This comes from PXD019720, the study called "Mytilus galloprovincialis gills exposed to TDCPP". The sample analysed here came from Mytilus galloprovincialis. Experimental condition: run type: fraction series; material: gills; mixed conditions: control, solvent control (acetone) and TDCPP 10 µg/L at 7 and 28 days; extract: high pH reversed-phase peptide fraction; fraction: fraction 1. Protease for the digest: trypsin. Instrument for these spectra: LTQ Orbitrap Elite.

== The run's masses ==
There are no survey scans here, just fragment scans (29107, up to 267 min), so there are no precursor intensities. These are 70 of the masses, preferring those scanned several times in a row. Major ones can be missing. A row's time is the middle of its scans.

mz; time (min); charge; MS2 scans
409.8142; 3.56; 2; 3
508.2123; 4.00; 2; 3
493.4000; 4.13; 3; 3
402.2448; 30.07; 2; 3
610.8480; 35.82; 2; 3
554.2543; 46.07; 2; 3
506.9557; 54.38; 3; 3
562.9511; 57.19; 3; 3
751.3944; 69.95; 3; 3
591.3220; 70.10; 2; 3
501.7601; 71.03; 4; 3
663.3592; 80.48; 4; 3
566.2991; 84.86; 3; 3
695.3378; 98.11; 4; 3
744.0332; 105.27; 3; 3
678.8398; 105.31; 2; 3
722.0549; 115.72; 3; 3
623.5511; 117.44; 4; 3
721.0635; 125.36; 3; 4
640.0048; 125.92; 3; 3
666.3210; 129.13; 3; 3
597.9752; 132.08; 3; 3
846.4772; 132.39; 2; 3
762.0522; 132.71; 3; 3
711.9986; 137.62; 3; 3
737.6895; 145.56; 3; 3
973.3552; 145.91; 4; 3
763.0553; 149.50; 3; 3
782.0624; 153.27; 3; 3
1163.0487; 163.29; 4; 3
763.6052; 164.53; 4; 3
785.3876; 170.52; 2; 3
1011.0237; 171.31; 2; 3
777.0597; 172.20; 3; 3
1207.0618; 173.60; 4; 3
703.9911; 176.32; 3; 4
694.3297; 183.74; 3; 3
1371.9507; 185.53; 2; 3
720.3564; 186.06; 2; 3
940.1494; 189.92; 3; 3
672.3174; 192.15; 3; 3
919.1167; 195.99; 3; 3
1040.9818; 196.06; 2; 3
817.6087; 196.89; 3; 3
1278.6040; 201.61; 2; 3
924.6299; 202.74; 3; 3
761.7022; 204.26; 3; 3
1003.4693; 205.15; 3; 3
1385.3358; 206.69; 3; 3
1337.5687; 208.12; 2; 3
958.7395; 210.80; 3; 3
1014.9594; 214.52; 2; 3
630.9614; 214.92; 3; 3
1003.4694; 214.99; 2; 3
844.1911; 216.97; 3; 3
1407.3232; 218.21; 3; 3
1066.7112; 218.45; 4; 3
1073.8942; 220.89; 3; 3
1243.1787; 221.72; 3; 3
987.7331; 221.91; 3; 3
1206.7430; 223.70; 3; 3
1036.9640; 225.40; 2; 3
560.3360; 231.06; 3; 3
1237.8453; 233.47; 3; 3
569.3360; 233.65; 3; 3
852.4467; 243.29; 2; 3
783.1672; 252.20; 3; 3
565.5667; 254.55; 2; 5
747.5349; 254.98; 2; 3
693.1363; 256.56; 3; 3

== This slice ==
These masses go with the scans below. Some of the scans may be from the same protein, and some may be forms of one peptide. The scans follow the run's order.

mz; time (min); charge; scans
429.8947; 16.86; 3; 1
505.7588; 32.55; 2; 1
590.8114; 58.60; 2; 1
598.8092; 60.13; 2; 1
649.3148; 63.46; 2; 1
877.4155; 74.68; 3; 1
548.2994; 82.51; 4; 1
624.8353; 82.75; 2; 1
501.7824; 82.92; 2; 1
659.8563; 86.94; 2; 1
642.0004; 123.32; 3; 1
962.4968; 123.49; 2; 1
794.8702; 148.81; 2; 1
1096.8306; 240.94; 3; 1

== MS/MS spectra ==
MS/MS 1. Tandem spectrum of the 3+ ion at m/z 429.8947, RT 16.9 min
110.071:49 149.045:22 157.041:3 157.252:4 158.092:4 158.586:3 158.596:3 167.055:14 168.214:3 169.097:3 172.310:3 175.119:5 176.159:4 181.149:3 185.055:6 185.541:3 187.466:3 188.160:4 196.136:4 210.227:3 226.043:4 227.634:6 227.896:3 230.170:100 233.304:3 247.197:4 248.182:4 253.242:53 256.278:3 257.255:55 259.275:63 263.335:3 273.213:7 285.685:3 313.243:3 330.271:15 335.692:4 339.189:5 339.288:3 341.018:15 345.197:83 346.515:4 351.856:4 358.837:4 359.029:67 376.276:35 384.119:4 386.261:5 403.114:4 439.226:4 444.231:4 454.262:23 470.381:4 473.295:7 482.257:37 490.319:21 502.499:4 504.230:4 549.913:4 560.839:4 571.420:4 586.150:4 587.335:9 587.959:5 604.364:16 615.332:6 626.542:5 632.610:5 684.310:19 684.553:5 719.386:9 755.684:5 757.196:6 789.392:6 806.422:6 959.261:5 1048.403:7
Leading candidate: [+229.1629]-DHSDNNK[+229.1629] [confident, 99%]
From: Sulfhydryl light chain (MGAL_10B068363, A0A8B6GZU4)
Annotation: 376.276 y1, 490.319 y2, 604.364 y3, 719.386 y4, 806.422 y5, 345.197 b1, 482.257 b2, 684.310 b4, 473.295 y2-NH3, 587.335 y3-NH3, 789.392 y5-NH3, 454.262 a2, 110.071 imm. H, 230.170 cleaved tag

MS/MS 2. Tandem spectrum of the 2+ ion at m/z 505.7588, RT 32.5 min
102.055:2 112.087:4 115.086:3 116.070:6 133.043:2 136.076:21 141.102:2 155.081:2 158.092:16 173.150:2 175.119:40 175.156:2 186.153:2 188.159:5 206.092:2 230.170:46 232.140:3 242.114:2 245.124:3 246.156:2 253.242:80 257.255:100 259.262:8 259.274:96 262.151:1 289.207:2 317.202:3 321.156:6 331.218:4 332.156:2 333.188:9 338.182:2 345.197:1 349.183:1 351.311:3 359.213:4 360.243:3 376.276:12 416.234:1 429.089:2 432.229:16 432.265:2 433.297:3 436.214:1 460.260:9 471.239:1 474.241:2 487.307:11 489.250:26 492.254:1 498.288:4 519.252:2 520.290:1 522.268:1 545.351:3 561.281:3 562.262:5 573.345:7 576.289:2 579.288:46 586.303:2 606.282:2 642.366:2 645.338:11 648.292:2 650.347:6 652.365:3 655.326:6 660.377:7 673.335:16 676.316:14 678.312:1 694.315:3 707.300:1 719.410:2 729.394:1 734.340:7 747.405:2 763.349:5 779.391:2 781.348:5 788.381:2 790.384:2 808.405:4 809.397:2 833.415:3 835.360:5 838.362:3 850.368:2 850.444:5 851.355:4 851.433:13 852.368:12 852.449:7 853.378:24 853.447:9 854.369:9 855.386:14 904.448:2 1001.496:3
Leading candidate: [+229.1629]-SDGPSYR [confident, 99%]
From: Apextrin C-terminal domain-containing protein (MGAL_10B087109, A0A8B6ECZ6)
Annotation: 175.119 y1, 338.182 y2, 522.268 y4, 579.288 y5, 694.315 y6, 317.202 b1, 432.229 b2, 489.250 b3, 586.303 b4, 673.335 b5, 158.092 y1-NH3, 321.156 y2-NH3, 561.281 y5-H2O, 562.262 y5-NH3, 471.239 b3-H2O, 655.326 b5-H2O, 289.207 a1, 645.338 a5, 242.114 internal GPS, 112.087 imm. R-NH3, 136.076 imm. Y, 230.170 cleaved tag

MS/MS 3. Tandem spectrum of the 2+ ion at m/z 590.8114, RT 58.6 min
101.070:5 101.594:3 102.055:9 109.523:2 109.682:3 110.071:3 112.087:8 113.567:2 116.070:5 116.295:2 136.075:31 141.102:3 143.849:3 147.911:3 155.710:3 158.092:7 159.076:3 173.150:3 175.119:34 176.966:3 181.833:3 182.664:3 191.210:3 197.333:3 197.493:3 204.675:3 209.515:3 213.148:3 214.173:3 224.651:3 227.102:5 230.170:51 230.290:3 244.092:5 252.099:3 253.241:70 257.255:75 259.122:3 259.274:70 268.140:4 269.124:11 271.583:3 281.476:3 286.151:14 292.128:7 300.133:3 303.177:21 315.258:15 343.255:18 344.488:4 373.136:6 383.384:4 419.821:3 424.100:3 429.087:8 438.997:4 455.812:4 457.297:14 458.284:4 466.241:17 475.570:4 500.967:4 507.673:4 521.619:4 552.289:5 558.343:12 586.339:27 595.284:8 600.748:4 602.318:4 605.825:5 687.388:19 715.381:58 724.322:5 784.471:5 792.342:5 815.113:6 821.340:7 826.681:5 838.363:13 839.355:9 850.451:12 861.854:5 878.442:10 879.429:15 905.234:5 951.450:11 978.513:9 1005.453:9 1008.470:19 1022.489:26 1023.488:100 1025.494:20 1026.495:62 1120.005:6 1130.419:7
Leading candidate: [+229.1629]-LNEEYQR [confident, 99%]
From: MADS-box transcription enhancer factor 2C (MGAL_10B092522, A0A8B6FBV6)
Annotation: 175.119 y1, 303.177 y2, 466.241 y3, 595.284 y4, 724.322 y5, 838.363 y6, 343.255 b1, 457.297 b2, 586.339 b3, 715.381 b4, 878.442 b5, 158.092 y1-NH3, 286.151 y2-NH3, 821.340 y6-NH3, 315.258 a1, 558.343 a3, 687.388 a4, 850.451 a5, 373.136 internal NEE, 101.070 imm. Q, 102.055 imm. E, 112.087 imm. R-NH3, 136.075 imm. Y, 230.170 cleaved tag

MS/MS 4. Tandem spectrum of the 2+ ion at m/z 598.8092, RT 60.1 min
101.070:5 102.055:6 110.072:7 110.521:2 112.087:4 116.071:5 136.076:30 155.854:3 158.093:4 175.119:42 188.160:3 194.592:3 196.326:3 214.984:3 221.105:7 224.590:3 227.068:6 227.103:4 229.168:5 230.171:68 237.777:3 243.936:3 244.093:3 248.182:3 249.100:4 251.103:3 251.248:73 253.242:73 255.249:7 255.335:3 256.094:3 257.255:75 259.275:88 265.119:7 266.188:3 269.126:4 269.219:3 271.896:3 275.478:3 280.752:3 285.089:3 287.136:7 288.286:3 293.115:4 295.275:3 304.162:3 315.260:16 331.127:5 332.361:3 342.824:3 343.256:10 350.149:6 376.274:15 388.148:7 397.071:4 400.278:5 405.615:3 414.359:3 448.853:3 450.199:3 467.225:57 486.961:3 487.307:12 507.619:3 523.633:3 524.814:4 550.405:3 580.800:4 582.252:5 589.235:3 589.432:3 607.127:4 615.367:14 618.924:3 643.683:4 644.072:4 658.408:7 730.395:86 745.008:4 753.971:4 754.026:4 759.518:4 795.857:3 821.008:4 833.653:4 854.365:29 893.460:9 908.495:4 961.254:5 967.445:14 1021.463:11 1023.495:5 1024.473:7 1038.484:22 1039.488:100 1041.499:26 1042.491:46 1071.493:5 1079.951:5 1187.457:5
Leading candidate: [+229.1629]-IGSQDYER [confident, 99%]
From: Sperm-associated antigen 17 (MGAL_10B059837, A0A8B6EU46)
Annotation: 175.119 y1, 304.162 y2, 467.225 y3, 582.252 y4, 854.365 y7, 343.256 b1, 400.278 b2, 487.307 b3, 615.367 b4, 730.395 b5, 893.460 b6, 158.093 y1-NH3, 287.136 y2-NH3, 450.199 y3-NH3, 315.260 a1, 331.127 internal SQD, 388.148 internal GSQD, 101.070 imm. Q, 102.055 imm. E, 112.087 imm. R-NH3, 136.076 imm. Y, 230.171 cleaved tag

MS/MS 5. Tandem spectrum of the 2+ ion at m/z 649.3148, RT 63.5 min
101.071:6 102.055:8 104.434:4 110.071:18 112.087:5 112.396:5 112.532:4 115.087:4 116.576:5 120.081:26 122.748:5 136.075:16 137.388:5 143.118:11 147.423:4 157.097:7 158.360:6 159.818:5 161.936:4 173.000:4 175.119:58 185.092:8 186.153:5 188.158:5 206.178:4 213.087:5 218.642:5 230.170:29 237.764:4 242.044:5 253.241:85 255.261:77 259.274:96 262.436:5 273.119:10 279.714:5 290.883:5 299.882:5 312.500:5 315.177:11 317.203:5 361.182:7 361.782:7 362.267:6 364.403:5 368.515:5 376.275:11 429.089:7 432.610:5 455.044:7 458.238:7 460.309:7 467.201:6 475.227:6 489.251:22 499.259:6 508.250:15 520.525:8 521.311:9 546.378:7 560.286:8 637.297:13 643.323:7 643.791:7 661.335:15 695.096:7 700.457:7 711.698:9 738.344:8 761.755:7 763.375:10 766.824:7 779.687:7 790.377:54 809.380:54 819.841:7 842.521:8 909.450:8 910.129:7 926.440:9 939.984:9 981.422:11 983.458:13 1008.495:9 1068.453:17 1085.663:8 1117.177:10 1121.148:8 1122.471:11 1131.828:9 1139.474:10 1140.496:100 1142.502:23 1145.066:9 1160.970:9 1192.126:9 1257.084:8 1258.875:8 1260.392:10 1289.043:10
Leading candidate: [+229.1629]-SGDATEFADR [confident, 99%]
From: Sulfhydryl light chain (MGAL_10B068363, A0A8B6GZU4)
Annotation: 175.119 y1, 361.182 y3, 508.250 y4, 637.297 y5, 738.344 y6, 809.380 y7, 981.422 y9, 317.203 b1, 489.251 b3, 560.286 b4, 661.335 b5, 790.377 b6, 273.119 y2-NH3, 643.323 b5-H2O, 102.055 imm. E, 112.087 imm. R-NH3, 120.081 imm. F, 230.170 cleaved tag

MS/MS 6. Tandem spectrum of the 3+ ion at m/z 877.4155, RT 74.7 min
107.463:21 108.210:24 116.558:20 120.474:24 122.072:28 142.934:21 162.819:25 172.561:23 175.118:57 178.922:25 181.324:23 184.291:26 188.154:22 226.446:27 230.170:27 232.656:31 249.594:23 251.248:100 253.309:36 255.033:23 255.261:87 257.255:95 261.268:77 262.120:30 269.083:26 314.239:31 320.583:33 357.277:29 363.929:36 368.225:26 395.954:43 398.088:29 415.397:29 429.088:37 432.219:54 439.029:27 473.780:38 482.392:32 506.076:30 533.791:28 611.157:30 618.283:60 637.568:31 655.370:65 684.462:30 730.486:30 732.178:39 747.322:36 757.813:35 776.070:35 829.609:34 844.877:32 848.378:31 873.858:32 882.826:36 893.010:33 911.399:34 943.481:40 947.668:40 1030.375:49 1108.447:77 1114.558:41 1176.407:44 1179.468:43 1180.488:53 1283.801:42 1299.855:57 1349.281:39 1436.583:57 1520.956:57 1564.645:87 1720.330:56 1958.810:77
Leading candidate: [+229.1629]-TNARPPAEGAGEAAMETEGEGEAR [fairly confident, 90%]
From: Uncharacterized protein (MGAL_10B032993, A0A8B6FF49)
Annotation: 175.118 y1, 432.219 y4, 618.283 y6, 747.322 y7, 848.378 y8, 1108.447 y10, 1179.468 y11, 1436.583 y14, 1564.645 y16, 1958.810 y20, 533.791 b8²⁺, 873.858 y18-H2O²⁺, 655.370 b4-NH3, 230.170 cleaved tag

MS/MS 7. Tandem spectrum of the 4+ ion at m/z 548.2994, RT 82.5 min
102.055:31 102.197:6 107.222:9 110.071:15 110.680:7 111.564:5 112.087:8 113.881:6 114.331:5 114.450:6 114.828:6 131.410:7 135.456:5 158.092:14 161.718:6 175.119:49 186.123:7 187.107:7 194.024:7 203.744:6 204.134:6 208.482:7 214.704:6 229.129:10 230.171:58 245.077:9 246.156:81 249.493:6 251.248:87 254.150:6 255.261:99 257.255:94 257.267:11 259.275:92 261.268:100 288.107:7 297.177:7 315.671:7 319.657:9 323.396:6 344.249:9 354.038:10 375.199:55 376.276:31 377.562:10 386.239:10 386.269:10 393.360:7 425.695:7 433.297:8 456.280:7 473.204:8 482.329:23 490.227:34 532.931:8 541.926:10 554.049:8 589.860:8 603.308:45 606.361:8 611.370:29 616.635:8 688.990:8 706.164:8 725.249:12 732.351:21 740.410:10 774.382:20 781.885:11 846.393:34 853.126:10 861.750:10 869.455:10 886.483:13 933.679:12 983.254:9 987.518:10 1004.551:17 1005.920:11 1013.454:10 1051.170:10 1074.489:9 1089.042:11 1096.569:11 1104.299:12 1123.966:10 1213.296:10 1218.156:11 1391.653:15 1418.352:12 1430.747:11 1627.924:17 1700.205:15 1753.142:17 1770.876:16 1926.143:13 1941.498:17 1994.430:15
Leading candidate: [+229.1629]-RIEEETK[+229.1629]NELDEAR [confident, 99%]
From: Phosphatidylinositol transfer protein N-terminal domain-containing protein (MGAL_10B017931, A0A8B6HP84)
Annotation: 175.119 y1, 246.156 y2, 375.199 y3, 490.227 y4, 603.308 y5, 732.351 y6, 846.393 y7, 386.269 b1, 886.483 b5, 158.092 y1-NH3, 229.129 y2-NH3, 482.329 b2-NH3, 611.370 b3-NH3, 740.410 b4-NH3, 869.455 b5-NH3, 102.055 imm. E, 112.087 imm. R-NH3, 230.171 cleaved tag

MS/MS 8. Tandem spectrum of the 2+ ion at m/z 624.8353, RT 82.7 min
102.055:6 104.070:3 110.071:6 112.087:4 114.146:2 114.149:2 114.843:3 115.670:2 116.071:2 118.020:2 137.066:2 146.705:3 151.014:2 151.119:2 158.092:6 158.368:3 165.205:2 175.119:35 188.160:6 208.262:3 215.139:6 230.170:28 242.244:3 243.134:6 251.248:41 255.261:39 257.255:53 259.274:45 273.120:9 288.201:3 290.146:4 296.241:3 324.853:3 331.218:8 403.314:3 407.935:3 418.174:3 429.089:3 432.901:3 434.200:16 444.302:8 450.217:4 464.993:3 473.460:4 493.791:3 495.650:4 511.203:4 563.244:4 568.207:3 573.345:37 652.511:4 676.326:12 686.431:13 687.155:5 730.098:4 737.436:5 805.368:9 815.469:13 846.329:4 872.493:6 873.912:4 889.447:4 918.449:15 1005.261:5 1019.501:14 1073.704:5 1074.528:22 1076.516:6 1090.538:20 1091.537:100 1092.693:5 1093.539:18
Leading candidate: [+229.1629]-TLELEGSDR [confident, 99%]
From: non-specific serine/threonine protein kinase (MGAL_10B037086, A0A8B6CJ65)
Annotation: 175.119 y1, 290.146 y2, 434.200 y4, 563.244 y5, 676.326 y6, 805.368 y7, 918.449 y8, 331.218 b1, 444.302 b2, 573.345 b3, 686.431 b4, 815.469 b5, 872.493 b6, 158.092 y1-NH3, 273.120 y2-NH3, 102.055 imm. E, 112.087 imm. R-NH3, 230.170 cleaved tag

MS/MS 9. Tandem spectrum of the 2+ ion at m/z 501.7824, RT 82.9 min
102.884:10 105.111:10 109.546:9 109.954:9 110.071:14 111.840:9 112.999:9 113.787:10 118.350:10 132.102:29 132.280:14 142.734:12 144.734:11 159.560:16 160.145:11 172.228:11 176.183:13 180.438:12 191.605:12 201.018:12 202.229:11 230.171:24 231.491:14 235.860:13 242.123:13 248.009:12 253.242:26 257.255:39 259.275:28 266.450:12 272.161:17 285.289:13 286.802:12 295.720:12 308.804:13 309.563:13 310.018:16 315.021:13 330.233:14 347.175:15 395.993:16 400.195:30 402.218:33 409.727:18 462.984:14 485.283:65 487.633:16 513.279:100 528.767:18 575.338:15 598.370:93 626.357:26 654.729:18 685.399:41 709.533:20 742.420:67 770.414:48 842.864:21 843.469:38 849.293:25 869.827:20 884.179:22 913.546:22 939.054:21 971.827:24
Leading candidate: RDQLISGTI [confident, 98%]
From: Sperm-associated antigen 17 (MGAL_10B059837, A0A8B6EU46)
Annotation: 132.102 y1, 400.195 b3, 513.279 b4, 626.357 b5, 770.414 b7, 272.161 y3-H2O, 485.283 a4, 598.370 a5, 742.420 a7

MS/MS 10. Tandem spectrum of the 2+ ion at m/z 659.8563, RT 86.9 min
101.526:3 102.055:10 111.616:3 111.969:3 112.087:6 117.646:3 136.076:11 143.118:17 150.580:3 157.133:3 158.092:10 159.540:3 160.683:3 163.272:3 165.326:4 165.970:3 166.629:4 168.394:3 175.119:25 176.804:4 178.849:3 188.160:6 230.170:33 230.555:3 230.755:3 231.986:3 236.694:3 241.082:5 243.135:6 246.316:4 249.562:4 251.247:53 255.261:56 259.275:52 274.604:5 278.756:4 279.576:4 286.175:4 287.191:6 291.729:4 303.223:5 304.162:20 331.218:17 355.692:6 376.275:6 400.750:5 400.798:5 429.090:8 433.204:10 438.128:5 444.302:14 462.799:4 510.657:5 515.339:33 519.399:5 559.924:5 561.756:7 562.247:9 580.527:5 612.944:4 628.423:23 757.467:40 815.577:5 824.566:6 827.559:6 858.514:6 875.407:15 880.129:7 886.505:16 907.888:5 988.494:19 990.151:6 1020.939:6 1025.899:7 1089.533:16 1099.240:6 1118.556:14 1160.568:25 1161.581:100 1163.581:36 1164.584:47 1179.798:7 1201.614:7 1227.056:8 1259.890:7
Leading candidate: [+229.1629]-TLALEEEER [confident, 99%]
From: Sperm-associated antigen 17 (MGAL_10B059837, A0A8B6EU46)
Annotation: 175.119 y1, 304.162 y2, 433.204 y3, 562.247 y4, 875.407 y7, 988.494 y8, 331.218 b1, 444.302 b2, 515.339 b3, 628.423 b4, 757.467 b5, 886.505 b6, 158.092 y1-NH3, 303.223 a1, 858.514 a6, 102.055 imm. E, 112.087 imm. R-NH3, 230.170 cleaved tag

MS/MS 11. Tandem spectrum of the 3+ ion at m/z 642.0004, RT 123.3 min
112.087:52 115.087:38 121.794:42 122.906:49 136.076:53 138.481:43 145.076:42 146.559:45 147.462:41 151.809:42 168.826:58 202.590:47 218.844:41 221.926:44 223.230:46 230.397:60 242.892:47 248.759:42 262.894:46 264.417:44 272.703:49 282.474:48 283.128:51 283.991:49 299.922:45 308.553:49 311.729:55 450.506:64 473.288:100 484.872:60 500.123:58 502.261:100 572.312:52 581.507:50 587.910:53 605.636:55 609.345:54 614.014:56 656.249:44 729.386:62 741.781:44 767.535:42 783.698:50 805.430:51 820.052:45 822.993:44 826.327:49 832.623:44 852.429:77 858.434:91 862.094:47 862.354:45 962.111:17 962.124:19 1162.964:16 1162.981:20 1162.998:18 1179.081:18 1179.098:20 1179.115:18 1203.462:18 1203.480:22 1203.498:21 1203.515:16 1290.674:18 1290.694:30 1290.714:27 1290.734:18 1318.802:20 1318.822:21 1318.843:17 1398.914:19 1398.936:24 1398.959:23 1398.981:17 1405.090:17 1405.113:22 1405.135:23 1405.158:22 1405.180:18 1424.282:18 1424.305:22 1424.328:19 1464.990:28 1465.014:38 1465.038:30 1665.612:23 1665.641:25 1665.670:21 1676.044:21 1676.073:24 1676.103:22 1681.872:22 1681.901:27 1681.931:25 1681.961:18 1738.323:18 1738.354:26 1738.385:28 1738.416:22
Leading candidate: [+229.1629]-AATYESTIENLPETR [fairly confident, 90%]
From: Mitochondrial-processing peptidase subunit beta (MGAL_10B028366, A0A8B6G0R5)
Annotation: 502.261 y4, 729.386 y6, 858.434 y7, 473.288 b3, 852.429 b6, 112.087 imm. R-NH3, 136.076 imm. Y

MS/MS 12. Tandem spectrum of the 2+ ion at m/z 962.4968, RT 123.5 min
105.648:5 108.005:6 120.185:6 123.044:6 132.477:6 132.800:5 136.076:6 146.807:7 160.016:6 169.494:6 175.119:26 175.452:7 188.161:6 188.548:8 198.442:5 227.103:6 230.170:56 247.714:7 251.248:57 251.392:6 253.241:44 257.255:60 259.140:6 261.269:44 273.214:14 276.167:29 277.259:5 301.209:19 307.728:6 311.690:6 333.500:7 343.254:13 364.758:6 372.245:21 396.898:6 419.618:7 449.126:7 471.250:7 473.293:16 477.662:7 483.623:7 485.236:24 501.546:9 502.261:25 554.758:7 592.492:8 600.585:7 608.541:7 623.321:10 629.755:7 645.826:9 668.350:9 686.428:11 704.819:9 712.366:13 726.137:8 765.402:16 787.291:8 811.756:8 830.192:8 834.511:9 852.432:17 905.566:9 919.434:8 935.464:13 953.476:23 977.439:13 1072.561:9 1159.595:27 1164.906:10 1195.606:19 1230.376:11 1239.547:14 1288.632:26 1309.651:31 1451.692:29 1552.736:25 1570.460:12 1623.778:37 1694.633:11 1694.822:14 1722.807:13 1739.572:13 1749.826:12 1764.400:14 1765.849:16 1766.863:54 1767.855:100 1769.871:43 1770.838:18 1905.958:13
The same neutral mass as scan 11, at another charge and at about the same time. The peaks in common include that scan's b3, b6 and y4.
Leading candidate: [+229.1629]-AATYESTIENLPETR [confident, 99%]
From: Mitochondrial-processing peptidase subunit beta (MGAL_10B028366, A0A8B6G0R5)
Annotation: 175.119 y1, 276.167 y2, 502.261 y4, 1072.561 y9, 1159.595 y10, 1288.632 y11, 1451.692 y12, 1552.736 y13, 1623.778 y14, 301.209 b1, 372.245 b2, 473.293 b3, 765.402 b5, 852.432 b6, 953.476 b7, 1195.606 b9, 1309.651 b10, 259.140 y2-NH3, 485.236 y4-NH3, 712.366 y6-NH3, 935.464 b7-H2O, 273.214 a1, 136.076 imm. Y, 230.170 cleaved tag

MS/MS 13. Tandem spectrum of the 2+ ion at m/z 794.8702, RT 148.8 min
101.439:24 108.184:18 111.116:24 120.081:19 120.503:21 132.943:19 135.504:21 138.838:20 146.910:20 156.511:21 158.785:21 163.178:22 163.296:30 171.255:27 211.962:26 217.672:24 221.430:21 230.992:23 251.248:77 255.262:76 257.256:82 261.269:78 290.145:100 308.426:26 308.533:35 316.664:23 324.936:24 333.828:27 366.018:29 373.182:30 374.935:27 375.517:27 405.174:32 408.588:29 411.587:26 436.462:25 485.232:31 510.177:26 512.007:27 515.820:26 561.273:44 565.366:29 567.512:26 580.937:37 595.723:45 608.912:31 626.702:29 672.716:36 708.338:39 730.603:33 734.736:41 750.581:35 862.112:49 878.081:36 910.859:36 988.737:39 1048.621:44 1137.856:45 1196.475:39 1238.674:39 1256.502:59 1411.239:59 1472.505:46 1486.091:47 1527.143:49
Leading candidate: [+229.1629]-DTDFTIFDDDR [fairly confident, 90%]
From: Uncharacterized protein (MGAL_10B032993, A0A8B6FF49)
Annotation: 290.145 y2, 405.174 y3, 561.273 b3, 708.338 b4, 120.081 imm. F

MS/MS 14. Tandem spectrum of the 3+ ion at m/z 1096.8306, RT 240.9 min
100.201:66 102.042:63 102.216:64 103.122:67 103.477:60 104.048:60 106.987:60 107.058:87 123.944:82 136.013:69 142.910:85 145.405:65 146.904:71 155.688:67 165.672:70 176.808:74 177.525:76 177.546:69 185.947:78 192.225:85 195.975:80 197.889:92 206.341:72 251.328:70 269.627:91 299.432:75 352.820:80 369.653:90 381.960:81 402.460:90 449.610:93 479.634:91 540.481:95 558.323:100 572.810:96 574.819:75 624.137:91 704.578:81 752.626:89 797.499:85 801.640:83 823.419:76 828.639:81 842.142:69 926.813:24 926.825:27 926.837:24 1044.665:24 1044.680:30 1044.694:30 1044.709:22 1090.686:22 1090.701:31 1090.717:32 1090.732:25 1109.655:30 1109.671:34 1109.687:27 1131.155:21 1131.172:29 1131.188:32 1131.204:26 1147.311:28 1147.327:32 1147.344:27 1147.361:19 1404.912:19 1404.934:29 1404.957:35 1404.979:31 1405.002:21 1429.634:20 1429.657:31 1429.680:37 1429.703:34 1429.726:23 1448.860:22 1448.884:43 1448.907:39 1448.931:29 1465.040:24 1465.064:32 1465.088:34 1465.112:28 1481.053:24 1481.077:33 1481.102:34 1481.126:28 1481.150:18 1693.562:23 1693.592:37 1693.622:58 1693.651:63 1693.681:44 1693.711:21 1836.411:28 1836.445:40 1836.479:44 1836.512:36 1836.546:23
Leading candidate: no confident match

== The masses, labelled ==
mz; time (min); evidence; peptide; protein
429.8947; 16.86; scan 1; [+229.1629]-DHSDNNK[+229.1629]; Sulfhydryl light chain (A0A8B6GZU4)
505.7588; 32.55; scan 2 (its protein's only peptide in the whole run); [+229.1629]-SDGPSYR; Apextrin C-terminal domain-containing protein (A0A8B6ECZ6) (rests on one peptide)
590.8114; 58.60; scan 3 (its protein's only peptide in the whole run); [+229.1629]-LNEEYQR; MADS-box transcription enhancer factor 2C (A0A8B6FBV6) (rests on one peptide)
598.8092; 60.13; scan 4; [+229.1629]-IGSQDYER; Sperm-associated antigen 17 (A0A8B6EU46)
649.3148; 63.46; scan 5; [+229.1629]-SGDATEFADR; Sulfhydryl light chain (A0A8B6GZU4)
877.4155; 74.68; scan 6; [+229.1629]-TNARPPAEGAGEAAMETEGEGEAR; Uncharacterized protein (A0A8B6FF49)
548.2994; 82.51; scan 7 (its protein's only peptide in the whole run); [+229.1629]-RIEEETK[+229.1629]NELDEAR; Phosphatidylinositol transfer protein N-terminal domain-containing protein (A0A8B6HP84) (rests on one peptide)
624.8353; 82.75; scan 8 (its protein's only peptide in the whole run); [+229.1629]-TLELEGSDR; non-specific serine/threonine protein kinase (A0A8B6CJ65) (rests on one peptide)
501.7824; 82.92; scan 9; RDQLISGTI; Sperm-associated antigen 17 (A0A8B6EU46)
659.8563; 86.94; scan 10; [+229.1629]-TLALEEEER; Sperm-associated antigen 17 (A0A8B6EU46)
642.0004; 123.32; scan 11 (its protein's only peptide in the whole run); [+229.1629]-AATYESTIENLPETR; Mitochondrial-processing peptidase subunit beta (A0A8B6G0R5) (rests on one peptide)
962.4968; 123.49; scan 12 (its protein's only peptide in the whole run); [+229.1629]-AATYESTIENLPETR; Mitochondrial-processing peptidase subunit beta (A0A8B6G0R5) (rests on one peptide)
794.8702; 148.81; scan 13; [+229.1629]-DTDFTIFDDDR; Uncharacterized protein (A0A8B6FF49)
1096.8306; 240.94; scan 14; no label; -

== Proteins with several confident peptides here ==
- Scans 1 and 5: 2 peptides of Sulfhydryl light chain (MGAL_10B068363, A0A8B6GZU4). These scans cover residues 59-65 and 82-91 of its 206 residues.
- Scans 4, 9 and 10: 3 peptides of Sperm-associated antigen 17 (MGAL_10B059837, A0A8B6EU46). These scans cover residues 238-245, 261-269 and 2302-2310 of its 2310 residues.
- Scans 6 and 13: 2 peptides of Uncharacterized protein (MGAL_10B032993, A0A8B6FF49). These scans cover residues 60-70 and 84-107 of its 128 residues.